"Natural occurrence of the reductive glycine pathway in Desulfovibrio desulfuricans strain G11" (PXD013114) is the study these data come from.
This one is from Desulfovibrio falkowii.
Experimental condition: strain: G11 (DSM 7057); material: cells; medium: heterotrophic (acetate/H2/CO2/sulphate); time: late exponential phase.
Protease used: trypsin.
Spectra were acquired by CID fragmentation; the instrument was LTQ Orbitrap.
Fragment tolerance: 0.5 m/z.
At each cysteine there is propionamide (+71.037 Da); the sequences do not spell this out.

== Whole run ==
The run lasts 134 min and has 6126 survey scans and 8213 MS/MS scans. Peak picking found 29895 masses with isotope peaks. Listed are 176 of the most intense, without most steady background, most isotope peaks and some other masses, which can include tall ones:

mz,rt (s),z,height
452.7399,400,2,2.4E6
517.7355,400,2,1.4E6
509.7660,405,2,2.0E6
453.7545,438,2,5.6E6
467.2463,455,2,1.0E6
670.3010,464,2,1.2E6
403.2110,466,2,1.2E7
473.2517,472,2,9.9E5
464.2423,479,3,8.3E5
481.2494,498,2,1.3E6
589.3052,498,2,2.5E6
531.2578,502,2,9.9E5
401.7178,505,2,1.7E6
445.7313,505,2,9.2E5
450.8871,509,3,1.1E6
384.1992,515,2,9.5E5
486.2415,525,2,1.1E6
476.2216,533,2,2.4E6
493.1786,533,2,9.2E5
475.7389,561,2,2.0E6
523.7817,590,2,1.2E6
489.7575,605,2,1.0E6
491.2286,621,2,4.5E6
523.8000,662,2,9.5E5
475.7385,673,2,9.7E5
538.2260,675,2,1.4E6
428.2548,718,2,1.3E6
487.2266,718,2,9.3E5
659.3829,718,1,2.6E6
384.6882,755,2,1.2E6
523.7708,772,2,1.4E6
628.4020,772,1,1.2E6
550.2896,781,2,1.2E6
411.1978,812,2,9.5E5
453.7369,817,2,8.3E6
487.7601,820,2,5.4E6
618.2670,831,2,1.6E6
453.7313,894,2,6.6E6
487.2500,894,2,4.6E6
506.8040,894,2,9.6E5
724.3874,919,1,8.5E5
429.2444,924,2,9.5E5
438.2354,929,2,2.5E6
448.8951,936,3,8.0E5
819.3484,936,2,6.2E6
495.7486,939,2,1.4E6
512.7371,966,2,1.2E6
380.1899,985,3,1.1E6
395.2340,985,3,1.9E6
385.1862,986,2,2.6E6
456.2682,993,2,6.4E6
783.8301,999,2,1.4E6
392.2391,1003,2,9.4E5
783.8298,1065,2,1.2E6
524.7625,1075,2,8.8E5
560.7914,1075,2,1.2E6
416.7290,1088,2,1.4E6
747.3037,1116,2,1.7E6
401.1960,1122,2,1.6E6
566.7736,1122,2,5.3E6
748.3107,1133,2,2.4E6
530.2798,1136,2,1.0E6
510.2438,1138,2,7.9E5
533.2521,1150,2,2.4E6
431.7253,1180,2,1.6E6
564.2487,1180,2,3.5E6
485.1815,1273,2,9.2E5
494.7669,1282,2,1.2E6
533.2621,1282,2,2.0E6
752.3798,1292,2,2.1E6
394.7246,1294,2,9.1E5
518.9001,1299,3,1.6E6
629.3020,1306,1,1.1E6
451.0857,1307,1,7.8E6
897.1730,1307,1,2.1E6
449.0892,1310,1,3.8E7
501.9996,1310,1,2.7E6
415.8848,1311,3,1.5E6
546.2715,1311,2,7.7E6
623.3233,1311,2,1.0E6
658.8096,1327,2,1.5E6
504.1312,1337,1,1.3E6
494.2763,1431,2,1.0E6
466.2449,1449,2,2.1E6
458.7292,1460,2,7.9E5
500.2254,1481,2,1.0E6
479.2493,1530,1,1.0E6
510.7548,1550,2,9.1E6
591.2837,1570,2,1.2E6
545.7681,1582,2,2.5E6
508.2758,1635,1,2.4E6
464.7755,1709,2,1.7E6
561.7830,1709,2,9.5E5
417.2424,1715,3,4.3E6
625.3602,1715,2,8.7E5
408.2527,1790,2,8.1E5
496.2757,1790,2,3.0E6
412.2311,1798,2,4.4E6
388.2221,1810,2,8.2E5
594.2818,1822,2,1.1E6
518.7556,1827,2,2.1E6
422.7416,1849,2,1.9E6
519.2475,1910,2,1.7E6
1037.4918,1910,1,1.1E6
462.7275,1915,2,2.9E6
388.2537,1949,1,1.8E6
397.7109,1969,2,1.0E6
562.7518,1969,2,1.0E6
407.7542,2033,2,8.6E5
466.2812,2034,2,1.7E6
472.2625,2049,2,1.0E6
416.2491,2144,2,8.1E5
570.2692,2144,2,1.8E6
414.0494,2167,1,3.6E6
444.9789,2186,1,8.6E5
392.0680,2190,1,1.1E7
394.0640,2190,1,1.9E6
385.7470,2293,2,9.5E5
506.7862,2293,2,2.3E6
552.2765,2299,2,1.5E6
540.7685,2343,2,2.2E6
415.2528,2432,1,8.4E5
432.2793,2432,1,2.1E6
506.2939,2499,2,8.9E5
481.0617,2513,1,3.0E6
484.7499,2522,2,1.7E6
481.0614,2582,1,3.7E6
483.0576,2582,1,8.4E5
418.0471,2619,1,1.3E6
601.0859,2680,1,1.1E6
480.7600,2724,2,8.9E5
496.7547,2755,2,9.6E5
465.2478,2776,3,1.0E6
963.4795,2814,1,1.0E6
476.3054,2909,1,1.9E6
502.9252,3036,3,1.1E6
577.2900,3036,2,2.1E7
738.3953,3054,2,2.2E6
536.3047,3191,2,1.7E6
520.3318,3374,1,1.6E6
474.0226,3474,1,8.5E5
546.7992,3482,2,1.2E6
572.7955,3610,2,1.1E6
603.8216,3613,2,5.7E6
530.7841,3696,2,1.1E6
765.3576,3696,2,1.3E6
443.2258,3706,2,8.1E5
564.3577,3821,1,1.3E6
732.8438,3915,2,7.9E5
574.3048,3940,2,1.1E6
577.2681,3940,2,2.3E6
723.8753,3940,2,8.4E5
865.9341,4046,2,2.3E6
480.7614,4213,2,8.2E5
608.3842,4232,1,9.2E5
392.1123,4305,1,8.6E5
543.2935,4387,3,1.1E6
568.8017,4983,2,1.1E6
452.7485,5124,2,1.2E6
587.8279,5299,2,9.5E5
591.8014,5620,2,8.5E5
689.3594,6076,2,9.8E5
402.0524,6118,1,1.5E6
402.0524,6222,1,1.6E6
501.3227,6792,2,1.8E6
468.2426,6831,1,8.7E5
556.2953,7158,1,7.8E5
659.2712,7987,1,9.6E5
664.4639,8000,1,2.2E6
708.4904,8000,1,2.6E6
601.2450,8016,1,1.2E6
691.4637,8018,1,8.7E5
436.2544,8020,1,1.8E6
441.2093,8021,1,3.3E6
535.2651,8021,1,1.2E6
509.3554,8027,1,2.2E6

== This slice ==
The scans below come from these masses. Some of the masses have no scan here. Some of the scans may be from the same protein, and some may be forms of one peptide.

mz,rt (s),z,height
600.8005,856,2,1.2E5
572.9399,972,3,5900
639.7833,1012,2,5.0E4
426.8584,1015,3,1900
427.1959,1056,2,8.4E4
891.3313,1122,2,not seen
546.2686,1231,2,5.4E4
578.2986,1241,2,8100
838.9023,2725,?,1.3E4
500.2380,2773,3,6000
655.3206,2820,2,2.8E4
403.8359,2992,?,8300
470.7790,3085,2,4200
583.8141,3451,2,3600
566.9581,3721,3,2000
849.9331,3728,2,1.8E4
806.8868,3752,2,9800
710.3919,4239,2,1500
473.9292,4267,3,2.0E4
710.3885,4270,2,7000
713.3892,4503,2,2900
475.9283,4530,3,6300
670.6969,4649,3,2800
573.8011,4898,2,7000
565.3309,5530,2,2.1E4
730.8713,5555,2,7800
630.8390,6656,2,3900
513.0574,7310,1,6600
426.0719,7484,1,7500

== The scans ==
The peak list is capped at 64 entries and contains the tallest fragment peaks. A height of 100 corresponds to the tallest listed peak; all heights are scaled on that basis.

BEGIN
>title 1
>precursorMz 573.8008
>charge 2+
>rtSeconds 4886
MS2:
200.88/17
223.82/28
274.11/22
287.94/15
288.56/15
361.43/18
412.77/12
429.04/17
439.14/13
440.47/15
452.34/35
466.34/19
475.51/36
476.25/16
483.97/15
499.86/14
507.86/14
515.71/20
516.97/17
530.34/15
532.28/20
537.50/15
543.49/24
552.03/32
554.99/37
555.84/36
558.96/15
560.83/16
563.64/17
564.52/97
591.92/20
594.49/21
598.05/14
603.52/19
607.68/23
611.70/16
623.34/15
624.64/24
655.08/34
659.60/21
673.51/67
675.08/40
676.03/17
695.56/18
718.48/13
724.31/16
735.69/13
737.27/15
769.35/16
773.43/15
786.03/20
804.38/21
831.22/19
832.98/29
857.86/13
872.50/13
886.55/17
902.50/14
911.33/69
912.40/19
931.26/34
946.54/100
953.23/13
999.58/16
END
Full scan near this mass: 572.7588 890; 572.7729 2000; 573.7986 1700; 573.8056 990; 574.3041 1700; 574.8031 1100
Leading candidate: SIDDLELSVR
Estimated confidence: 0.95
Close rivals: n/a
From: DNA-directed RNA polymerase subunit alpha (rpoA, A0ABQ0E9W4)
Annotation:
ion	m/z
y2	274.11
y9++	530.34
parent-H2O++	564.52
y5	603.52
b6	673.51
y8	946.54

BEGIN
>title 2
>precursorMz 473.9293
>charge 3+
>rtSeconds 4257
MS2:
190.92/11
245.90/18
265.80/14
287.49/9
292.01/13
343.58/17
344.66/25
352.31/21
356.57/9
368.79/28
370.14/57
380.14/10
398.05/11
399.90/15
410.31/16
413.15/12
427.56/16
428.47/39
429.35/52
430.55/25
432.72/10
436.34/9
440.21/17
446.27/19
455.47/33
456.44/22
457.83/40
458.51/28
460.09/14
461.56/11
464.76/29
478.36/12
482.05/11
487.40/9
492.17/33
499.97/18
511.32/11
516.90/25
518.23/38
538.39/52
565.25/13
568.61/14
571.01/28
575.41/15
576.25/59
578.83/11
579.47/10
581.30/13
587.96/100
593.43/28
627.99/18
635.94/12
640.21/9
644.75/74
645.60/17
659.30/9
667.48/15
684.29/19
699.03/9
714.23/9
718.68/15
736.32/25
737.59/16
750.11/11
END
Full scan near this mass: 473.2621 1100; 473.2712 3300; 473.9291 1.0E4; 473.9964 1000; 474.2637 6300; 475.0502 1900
Leading candidate: MNVLLINGSPHPK
Estimated confidence: 0.99
Close rivals: n/a
From: Flavodoxin family protein (Defa_08490, A0ABQ0E6Q3)
Annotation:
ion	m/z
b2	245.90
y7++	368.79
b8++	428.47
b4	457.83
y10++	538.39
y5	565.25
b5	571.01
y11++	587.96
y12++	644.75
b6	684.29
y7	736.32

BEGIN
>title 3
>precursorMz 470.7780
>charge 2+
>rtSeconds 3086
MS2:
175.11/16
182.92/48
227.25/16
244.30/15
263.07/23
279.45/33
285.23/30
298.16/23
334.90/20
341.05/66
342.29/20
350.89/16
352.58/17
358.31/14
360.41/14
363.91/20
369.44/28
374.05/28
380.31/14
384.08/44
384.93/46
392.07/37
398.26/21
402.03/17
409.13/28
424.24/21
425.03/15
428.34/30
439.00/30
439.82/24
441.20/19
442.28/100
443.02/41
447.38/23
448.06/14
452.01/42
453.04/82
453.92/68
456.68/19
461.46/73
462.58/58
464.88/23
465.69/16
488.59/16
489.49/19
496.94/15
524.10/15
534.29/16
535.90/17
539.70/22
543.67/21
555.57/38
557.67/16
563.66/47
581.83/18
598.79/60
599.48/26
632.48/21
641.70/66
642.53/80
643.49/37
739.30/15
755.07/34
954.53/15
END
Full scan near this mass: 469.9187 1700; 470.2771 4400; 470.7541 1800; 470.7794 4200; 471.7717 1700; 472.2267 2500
Leading candidate: SPLSLTPPK via the M+1 peak
Estimated confidence: 0.99
Close rivals: n/a
From: Class III cytochrome C domain-containing protein (Defa_01520, A0ABQ0E4M7)
Annotation:
ion	m/z
y2	244.30
b3	298.16
y3	341.05
y4	442.28
parent-H2O++	461.46
y5	555.57
b6	599.48
y6	642.53
y6 isotope	643.49

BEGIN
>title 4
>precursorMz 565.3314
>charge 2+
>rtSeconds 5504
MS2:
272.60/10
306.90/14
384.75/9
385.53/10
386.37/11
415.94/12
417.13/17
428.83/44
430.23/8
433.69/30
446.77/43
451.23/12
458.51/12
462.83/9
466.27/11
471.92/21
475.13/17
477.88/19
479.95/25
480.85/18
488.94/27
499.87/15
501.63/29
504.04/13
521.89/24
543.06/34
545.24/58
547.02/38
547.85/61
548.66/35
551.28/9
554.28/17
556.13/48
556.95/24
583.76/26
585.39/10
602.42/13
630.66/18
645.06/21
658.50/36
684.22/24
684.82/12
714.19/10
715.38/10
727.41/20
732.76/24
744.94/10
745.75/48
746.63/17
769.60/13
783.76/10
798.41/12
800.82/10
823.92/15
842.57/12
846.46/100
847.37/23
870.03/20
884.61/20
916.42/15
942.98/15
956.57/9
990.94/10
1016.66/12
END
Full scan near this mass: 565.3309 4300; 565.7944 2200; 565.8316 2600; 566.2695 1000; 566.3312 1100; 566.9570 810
Leading candidate: LGITSLQELR
Estimated confidence: 0.99
Close rivals: n/a
From: Dihydroorotate dehydrogenase (pyrD, A0ABQ0ECX6)
Annotation:
ion	m/z
y3	417.13
y4	545.24
parent-H2O++	556.13
b6	585.39
y5	658.50
y6-H2O	727.41
y6	745.75
y6 isotope	746.63
b8	842.57
y7	846.46
y7 isotope	847.37
y9	1016.66

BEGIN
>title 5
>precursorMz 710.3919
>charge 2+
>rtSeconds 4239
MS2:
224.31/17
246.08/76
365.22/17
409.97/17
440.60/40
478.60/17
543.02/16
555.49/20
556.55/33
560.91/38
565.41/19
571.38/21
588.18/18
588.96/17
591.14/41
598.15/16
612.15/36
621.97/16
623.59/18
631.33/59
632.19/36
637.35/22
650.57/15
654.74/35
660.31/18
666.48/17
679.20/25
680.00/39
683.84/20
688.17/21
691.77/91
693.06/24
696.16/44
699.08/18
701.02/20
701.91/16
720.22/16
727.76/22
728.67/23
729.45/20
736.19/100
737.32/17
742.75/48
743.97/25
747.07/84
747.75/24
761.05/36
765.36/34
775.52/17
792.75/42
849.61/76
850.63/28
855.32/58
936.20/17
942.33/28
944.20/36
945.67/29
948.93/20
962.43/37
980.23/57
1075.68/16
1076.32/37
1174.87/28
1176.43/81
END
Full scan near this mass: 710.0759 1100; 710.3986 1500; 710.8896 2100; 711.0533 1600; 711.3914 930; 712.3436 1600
The same neutral mass as scan 2, in a different charge state and at about the same time. Shared peaks include scan 2's b2, b5, y5 and y7.
Leading candidate: MNVLLINGSPHPK
Estimated confidence: 0.99
Close rivals: n/a
From: Flavodoxin family protein (Defa_08490, A0ABQ0E6Q3)
Annotation:
ion	m/z
b2	246.08
y5	565.41
b5	571.38
b12++	637.35
y7	736.19
y7 isotope	737.32
y8	849.61
y8 isotope	850.63
b8	855.32
b9	942.33
y9	962.43
y10	1075.68
b11	1176.43

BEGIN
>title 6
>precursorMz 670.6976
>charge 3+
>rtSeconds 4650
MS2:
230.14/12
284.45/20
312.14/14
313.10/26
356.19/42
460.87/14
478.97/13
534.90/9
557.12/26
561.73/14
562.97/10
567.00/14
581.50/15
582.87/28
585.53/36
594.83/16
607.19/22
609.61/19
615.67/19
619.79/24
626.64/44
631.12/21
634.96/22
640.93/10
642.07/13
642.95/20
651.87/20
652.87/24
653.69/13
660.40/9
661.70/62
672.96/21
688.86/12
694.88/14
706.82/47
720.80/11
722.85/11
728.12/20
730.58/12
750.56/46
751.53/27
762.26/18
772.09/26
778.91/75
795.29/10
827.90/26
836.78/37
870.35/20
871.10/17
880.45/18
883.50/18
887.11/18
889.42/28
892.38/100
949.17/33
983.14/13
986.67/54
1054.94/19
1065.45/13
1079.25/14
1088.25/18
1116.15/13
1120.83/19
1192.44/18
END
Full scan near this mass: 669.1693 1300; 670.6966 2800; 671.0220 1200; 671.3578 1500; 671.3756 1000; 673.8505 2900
Leading candidate: no confident match

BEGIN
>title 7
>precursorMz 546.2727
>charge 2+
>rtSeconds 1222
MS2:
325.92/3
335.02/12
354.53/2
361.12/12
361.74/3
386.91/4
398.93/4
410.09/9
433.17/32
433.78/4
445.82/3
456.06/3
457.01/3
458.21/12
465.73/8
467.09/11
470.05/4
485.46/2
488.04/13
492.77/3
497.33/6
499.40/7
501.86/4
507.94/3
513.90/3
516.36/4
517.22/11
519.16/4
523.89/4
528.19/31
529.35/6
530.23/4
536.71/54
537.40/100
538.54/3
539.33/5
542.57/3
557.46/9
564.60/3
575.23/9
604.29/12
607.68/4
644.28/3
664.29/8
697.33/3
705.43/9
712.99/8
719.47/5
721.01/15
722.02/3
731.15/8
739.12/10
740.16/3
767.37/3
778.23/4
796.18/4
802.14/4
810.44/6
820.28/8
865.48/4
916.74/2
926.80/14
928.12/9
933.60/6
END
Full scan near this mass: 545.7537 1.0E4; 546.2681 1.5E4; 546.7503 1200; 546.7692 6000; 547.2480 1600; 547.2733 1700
Leading candidate: GTLDTSGVADR
Estimated confidence: 0.99
Close rivals: n/a
From: Small ribosomal subunit protein uS12 (rpsL, A0ABQ0E4J5)
Annotation:
ion	m/z
y3	361.12
y9-H2O++	458.21
y9++	467.09
b5	488.04
y5	517.22
parent-H2O++	537.40
b6	575.23
y6	604.29
y7	705.43
y8	820.28

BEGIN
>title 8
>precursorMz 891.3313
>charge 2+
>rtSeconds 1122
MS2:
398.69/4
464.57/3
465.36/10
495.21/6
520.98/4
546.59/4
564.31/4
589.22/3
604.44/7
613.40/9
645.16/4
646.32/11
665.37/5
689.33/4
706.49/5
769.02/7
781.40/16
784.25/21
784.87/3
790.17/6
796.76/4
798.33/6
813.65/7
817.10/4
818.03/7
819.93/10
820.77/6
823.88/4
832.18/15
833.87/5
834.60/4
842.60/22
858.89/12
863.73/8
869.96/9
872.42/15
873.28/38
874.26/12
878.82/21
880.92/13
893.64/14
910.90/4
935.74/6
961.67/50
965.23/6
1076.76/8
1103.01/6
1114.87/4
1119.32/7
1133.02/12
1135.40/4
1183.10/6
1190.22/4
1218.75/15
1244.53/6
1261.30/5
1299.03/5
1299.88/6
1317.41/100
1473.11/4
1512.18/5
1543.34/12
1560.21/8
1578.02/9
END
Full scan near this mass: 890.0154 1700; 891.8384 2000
Leading candidate: no confident match

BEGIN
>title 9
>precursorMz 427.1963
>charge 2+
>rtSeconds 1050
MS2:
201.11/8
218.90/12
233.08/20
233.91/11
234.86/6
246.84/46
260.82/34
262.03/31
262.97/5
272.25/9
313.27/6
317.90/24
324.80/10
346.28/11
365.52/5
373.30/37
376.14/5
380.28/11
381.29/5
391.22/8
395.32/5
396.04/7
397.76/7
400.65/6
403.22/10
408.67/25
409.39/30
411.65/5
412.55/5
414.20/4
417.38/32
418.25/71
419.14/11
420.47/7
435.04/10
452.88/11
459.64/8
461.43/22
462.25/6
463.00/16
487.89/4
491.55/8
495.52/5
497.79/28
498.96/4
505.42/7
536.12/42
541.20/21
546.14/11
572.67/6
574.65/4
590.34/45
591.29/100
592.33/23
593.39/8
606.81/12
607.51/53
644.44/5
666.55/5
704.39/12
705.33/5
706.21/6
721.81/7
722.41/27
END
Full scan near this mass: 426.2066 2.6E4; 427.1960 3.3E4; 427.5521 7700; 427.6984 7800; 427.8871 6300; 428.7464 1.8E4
Leading candidate: MDAYTPR
Estimated confidence: 0.99
Close rivals: n/a
From: Fe-S-containing hydro-lyase (Defa_08070, A0ABQ0E6H7)
Annotation:
ion	m/z
a2	218.90
b2	246.84
y2	272.25
b3	317.90
y3	373.30
parent-H2O++	418.25
b4-H2O	463.00
y4	536.12
y5	607.51
y6-H2O	704.39
y6	722.41

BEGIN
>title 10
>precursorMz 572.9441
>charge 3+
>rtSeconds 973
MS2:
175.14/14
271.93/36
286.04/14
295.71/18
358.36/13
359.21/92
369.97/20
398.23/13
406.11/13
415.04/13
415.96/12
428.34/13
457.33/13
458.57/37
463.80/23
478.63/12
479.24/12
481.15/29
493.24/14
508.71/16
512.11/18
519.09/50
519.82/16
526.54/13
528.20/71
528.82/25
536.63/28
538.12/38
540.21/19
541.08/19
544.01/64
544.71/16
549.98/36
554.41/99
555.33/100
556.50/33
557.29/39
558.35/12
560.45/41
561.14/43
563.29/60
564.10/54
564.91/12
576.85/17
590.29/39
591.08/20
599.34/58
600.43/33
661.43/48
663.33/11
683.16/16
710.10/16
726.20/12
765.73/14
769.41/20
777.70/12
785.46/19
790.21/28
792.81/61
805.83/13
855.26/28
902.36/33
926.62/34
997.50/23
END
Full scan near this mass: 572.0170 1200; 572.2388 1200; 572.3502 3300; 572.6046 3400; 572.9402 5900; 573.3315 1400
Leading candidate: no peptide assigned

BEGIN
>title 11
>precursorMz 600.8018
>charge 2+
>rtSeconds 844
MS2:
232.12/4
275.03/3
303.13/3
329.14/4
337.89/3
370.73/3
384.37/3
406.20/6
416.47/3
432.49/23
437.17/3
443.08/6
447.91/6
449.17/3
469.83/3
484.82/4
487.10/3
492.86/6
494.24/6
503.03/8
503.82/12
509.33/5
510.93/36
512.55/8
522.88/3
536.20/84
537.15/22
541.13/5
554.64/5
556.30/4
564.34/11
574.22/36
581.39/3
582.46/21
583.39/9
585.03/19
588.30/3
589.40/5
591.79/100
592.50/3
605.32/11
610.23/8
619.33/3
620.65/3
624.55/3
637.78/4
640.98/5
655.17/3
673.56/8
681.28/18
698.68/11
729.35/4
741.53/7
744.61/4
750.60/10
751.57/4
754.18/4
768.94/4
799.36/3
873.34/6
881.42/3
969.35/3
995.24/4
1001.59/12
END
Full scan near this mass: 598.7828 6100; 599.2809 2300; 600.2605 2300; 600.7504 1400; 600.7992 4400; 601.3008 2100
Leading candidate: QAQEAVAAEAGR
Estimated confidence: 0.99
Close rivals: n/a
From: Small ribosomal subunit protein uS2 (rpsB, A0ABQ0EAT6)
Annotation:
ion	m/z
y2	232.12
y4	432.49
y6	574.22
parent-H2O++	591.79
b6-NH3	610.23
y7	673.56
b7-NH3	681.28
b7	698.68
y8	744.61
y10	1001.59

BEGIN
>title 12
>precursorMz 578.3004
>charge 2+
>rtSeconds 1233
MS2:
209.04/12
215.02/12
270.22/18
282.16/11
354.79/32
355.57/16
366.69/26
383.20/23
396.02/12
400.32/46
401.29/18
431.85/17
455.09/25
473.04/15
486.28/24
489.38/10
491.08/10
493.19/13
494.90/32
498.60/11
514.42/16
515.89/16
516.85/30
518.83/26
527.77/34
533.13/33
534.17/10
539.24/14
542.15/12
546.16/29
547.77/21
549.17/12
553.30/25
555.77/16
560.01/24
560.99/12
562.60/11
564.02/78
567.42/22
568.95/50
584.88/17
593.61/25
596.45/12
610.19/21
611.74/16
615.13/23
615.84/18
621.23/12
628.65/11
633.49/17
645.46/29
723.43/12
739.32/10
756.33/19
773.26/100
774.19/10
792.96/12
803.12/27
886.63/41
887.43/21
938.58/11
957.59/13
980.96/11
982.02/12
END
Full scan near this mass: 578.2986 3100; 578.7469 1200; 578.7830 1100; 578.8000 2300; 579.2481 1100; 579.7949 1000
Leading candidate: TPALQACPQR
Estimated confidence: 0.99
Close rivals: n/a
From: Small ribosomal subunit protein uS12 (rpsL, A0ABQ0E4J5)
Annotation:
ion	m/z
b3	270.22
b4 or y3-NH3	383.20
y3	400.32
y9++	527.77
parent-H2O++	568.95
y5	645.46
b7-NH3	739.32
b7 or y6-NH3	756.33
y6	773.26
y6 isotope	774.19
y7	886.63
y8	957.59

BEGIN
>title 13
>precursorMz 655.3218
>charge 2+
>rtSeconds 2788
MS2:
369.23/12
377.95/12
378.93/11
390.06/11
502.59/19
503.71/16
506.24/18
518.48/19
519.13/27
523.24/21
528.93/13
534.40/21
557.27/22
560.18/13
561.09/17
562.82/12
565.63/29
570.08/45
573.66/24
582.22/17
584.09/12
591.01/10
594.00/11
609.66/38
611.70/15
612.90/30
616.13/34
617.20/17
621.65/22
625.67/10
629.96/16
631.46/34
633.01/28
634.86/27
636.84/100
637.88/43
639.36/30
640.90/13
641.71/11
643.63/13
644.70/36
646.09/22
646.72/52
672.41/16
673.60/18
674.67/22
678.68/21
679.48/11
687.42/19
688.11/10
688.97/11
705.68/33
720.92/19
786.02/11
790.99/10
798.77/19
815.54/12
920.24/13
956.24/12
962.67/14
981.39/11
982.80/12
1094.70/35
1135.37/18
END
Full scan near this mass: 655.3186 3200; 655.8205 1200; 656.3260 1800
Leading candidate: SQYEALVETNR
Estimated confidence: 0.35
Close rivals: anything else [0.65]
Annotation:
ion	m/z
y3	390.06
y4	519.13
parent-H2O++	646.72
b8	920.24
y9	1094.70
b10	1135.37

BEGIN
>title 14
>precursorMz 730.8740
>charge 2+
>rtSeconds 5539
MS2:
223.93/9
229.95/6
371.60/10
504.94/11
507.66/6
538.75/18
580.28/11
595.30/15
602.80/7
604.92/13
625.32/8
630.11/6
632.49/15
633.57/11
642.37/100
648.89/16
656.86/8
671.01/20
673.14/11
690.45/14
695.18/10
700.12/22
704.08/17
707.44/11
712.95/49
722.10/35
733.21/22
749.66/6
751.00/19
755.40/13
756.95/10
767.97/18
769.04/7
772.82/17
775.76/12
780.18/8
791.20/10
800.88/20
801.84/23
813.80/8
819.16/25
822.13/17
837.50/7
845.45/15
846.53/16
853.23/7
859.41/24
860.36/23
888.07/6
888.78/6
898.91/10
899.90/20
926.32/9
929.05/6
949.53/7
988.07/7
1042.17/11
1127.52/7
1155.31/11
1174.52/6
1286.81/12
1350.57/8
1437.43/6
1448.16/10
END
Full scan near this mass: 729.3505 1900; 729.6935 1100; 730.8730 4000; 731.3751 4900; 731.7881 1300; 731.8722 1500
Leading candidate: QTEDTMIPSGILR
Estimated confidence: 0.90
Close rivals: n/a
From: Methyltransferase domain-containing protein (Defa_10110, A0ABQ0E6Y0)
Annotation:
ion	m/z
b2	229.95
y6-NH3	625.32
y6	642.37
parent-H2O++	722.10
y7	755.40
b7	819.16
b12	1286.81

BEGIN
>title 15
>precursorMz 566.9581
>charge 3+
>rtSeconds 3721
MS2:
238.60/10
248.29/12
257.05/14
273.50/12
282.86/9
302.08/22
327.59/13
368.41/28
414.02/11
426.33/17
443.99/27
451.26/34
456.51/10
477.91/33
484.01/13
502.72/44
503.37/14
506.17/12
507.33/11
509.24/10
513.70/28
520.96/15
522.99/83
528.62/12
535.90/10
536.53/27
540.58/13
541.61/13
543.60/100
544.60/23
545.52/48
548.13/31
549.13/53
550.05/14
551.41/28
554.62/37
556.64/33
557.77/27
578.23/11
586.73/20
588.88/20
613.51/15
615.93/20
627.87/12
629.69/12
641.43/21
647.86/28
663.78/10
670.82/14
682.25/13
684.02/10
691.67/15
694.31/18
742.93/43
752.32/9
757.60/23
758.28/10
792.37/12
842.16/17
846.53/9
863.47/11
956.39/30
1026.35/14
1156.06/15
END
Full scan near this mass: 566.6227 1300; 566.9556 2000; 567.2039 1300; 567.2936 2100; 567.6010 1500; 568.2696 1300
Leading candidate: ALMGATNPAQAEPGTLR via the M+1 peak
Estimated confidence: 0.98
Close rivals: n/a
From: Nucleoside diphosphate kinase (ndk, A0ABQ0E8R1)
Annotation:
ion	m/z
b11++	513.70
y5	543.60
y5 isotope	544.60
b6	545.52
b12++	578.23
y12++	627.87
y13++	663.78
y15++	757.60
b11	1026.35

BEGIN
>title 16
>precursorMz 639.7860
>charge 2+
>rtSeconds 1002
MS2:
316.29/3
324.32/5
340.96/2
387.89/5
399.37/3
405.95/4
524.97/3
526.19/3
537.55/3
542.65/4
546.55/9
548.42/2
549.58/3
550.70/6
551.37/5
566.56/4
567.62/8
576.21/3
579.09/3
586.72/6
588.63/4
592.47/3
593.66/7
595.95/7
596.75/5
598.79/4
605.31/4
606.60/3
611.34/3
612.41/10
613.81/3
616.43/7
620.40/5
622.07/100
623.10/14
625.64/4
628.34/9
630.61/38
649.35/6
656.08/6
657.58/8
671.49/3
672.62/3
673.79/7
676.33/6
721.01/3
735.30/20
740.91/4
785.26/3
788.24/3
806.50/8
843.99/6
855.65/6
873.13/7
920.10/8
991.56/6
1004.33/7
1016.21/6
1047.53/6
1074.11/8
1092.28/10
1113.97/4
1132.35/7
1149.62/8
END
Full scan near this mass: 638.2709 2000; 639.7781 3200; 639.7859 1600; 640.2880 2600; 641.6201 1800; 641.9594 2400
Leading candidate: GETANAEEAMQK
Estimated confidence: 0.99
Close rivals: n/a
From: Small ribosomal subunit protein uS2 (rpsB, A0ABQ0EAT6)
Annotation:
ion	m/z
b4-H2O	340.96
y10++	546.55
parent-H2O++	630.61
b7-NH3	656.08
y6	735.30
b8-NH3	785.26
y7-H2O	788.24
b9	873.13
b10	1004.33
y10	1092.28
b11	1132.35

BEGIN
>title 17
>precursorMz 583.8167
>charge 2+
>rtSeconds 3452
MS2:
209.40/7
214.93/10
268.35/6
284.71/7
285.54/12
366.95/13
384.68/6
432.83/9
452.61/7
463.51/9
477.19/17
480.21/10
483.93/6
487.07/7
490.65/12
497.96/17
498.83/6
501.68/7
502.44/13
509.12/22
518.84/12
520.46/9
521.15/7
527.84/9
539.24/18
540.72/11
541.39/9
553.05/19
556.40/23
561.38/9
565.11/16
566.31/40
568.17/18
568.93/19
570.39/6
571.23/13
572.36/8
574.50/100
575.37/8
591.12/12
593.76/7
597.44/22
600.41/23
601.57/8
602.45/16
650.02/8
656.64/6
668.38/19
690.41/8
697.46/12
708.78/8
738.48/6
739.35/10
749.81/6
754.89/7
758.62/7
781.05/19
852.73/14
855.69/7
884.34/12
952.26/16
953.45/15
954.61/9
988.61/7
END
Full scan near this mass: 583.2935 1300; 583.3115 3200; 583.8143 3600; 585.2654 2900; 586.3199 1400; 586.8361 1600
Leading candidate: VLTAIAGYDSR via the M+1 peak
Estimated confidence: 0.99
Close rivals: n/a
From: Glutamyl-tRNA(Gln) amidotransferase subunit A (gatA, A0ABQ0E486)
Annotation:
ion	m/z
y9++	477.19
b5-H2O	480.21
parent-H2O++	574.50
y5	597.44
y6	668.38

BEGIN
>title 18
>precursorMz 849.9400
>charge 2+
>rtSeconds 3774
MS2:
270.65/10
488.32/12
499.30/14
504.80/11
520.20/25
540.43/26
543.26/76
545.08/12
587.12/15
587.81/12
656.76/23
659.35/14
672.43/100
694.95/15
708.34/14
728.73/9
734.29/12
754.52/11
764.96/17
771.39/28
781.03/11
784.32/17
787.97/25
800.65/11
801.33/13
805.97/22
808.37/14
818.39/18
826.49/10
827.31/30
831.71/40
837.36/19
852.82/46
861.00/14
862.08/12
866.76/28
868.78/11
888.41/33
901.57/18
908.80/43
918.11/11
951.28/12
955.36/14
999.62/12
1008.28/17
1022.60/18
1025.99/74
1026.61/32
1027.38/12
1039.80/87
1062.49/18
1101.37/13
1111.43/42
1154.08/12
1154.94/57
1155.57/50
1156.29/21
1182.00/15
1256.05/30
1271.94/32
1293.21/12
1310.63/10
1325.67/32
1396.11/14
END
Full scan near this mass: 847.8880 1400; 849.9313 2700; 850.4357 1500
Leading candidate: ALMGATNPAQAEPGTLR via the M+1 peak
Estimated confidence: 0.85
Close rivals: anything else [0.15]
From: Nucleoside diphosphate kinase (ndk, A0ABQ0E8R1)
Annotation:
ion	m/z
y10++	520.20
y5	543.26
b6	545.08
b7	659.35
y6	672.43
b9	827.31
b10	955.36
y10-NH3	1022.60
b11	1026.61
y10	1039.80
b12	1155.57
y13	1325.67

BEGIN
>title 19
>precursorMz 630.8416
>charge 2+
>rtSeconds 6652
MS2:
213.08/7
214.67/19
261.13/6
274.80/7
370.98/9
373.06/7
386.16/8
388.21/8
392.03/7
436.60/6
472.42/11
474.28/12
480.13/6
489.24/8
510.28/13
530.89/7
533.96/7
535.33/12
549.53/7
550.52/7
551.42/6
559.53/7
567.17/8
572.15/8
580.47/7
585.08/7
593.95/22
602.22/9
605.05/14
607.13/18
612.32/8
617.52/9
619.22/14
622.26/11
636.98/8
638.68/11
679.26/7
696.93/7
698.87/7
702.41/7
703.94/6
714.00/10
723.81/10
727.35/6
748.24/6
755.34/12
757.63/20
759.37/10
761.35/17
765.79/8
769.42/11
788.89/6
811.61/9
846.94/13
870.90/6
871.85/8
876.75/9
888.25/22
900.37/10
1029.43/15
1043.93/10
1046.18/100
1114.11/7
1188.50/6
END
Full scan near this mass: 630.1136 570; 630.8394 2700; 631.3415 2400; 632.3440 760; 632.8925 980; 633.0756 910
Leading candidate: TLGNNMAWLIK
Estimated confidence: 0.99
Close rivals: n/a
From: Flavodoxin family protein (Defa_08490, A0ABQ0E6Q3)
Annotation:
ion	m/z
y3	373.06
b4	386.16
y6	761.35
b8	888.25
y9	1046.18

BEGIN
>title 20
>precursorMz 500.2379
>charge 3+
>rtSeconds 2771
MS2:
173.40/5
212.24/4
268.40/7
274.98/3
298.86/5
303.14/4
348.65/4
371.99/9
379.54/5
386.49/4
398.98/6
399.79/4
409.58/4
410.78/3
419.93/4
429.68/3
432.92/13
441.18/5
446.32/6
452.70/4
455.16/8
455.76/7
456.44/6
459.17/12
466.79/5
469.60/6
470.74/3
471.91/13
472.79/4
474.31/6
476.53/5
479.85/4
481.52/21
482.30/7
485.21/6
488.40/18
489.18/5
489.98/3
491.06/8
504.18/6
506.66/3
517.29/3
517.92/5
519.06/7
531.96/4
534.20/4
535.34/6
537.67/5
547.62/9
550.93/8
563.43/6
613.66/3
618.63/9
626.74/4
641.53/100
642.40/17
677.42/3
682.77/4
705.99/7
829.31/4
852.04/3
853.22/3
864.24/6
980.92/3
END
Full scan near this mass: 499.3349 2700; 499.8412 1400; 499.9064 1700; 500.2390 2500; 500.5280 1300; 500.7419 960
Leading candidate: SEGMNAYKEEIAR via the M+1 peak
Estimated confidence: 0.98
Close rivals: n/a
From: NAD-dependent malic enzyme 4 (Defa_08020, A0ABQ0E6E9)
Annotation:
ion	m/z
y7++	455.16
y8-H2O++	481.52
y4	488.40
b5	519.06
y9++	547.62
y11++	641.53
y12++	705.99

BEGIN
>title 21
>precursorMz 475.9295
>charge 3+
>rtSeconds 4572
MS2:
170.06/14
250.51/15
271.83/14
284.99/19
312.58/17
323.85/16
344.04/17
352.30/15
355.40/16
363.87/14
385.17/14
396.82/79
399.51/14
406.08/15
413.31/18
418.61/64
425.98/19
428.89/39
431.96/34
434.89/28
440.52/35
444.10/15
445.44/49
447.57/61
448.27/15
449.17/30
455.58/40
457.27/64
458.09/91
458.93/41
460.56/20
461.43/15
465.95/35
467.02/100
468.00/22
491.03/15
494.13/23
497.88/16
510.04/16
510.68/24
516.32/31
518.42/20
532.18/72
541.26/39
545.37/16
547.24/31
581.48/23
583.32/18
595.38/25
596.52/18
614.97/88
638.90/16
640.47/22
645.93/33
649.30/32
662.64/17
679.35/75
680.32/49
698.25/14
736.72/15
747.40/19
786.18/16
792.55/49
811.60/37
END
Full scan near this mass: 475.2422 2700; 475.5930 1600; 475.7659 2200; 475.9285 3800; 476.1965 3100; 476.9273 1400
Leading candidate: KPMDPEIVAANLK
Estimated confidence: 0.98
Close rivals: n/a
From: NAD-dependent malic enzyme 4 (Defa_08020, A0ABQ0E6E9)
Annotation:
ion	m/z
y4	445.44
y5	516.32
b12++ or y12-H2O++	640.47
y12++	649.30
b6	698.25
b7	811.60

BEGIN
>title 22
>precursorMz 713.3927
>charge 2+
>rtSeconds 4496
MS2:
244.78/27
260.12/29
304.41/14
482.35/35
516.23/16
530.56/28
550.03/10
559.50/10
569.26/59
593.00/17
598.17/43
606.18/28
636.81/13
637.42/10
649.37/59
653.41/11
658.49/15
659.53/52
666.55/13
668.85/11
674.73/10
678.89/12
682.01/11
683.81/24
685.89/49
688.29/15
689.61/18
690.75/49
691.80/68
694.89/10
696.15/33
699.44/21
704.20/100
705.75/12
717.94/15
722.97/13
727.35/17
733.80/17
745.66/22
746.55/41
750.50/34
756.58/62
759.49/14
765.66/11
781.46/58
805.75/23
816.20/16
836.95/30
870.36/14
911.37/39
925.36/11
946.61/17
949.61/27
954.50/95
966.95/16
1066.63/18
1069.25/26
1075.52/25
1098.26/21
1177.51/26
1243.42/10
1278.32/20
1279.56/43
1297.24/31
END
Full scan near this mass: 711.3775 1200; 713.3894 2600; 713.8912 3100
Leading candidate: KPMDPEIVAANLK
Estimated confidence: 0.98
Close rivals: n/a
From: NAD-dependent malic enzyme 4 (Defa_08020, A0ABQ0E6E9)
Annotation:
ion	m/z
y2	260.12
y5	516.23
b5	569.26
y12++	649.37
parent-H2O++	704.20
y9	954.50
b12	1279.56

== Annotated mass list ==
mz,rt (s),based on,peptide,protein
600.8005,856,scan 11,QAQEAVAAEAGR,rpsB
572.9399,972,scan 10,not assigned,-
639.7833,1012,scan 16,GETANAEEAMQK,rpsB
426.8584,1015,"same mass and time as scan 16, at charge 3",GETANAEEAMQK,rpsB
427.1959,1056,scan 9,MDAYTPR,Fe-S-containing hydro-lyase (A0ABQ0E6H7)
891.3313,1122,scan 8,not assigned,-
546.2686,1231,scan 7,GTLDTSGVADR,rpsL
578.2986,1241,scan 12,TPALQACPQR,rpsL
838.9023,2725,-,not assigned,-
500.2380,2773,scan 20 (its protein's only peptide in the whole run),SEGMNAYKEEIAR via the M+1 peak,NAD-dependent malic enzyme 4 (A0ABQ0E6E9) (rests on one peptide)
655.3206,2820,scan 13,SQYEALVETNR (only a guess),-
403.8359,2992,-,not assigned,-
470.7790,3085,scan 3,SPLSLTPPK via the M+1 peak,Class III cytochrome C domain-containing protein (A0ABQ0E4M7)
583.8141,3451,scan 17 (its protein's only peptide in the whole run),VLTAIAGYDSR via the M+1 peak,gatA (rests on one peptide)
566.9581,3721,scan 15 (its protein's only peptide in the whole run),ALMGATNPAQAEPGTLR via the M+1 peak,ndk (rests on one peptide)
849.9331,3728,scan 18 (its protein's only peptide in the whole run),ALMGATNPAQAEPGTLR via the M+1 peak,ndk (rests on one peptide)
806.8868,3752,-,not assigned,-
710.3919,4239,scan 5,MNVLLINGSPHPK,Flavodoxin family protein (A0ABQ0E6Q3)
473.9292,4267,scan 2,MNVLLINGSPHPK,Flavodoxin family protein (A0ABQ0E6Q3)
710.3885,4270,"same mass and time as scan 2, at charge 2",MNVLLINGSPHPK,Flavodoxin family protein (A0ABQ0E6Q3)
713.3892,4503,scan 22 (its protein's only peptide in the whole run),KPMDPEIVAANLK,NAD-dependent malic enzyme 4 (A0ABQ0E6E9) (rests on one peptide)
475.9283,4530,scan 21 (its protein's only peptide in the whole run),KPMDPEIVAANLK,NAD-dependent malic enzyme 4 (A0ABQ0E6E9) (rests on one peptide)
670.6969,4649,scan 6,not assigned,-
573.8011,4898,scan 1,SIDDLELSVR,rpoA
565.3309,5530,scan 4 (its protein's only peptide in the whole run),LGITSLQELR,pyrD (rests on one peptide)
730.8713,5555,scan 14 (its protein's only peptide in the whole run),QTEDTMIPSGILR,Methyltransferase domain-containing protein (A0ABQ0E6Y0) (rests on one peptide)
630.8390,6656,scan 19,TLGNNMAWLIK,Flavodoxin family protein (A0ABQ0E6Q3)
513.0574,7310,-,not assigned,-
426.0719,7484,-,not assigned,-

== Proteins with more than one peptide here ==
- Scans 2, 5 and 19: 2 peptides of Flavodoxin family protein (Defa_08490, A0ABQ0E6Q3). These scans cover residues 1-13 and 172-182 of its 207 residues.
- Scans 7 and 12: 2 peptides of Small ribosomal subunit protein uS12 (rpsL, A0ABQ0E4J5). These scans cover residues 21-30 and 100-110 of its 123 residues.
- Scans 11 and 16: 2 peptides of Small ribosomal subunit protein uS2 (rpsB, A0ABQ0EAT6). These scans cover residues 75-86 and 233-244 of its 258 residues.
- Scans 20, 21 and 22: 2 peptides of NAD-dependent malic enzyme 4 (Defa_08020, A0ABQ0E6E9). These scans cover residues 231-243 and 398-410 of its 423 residues.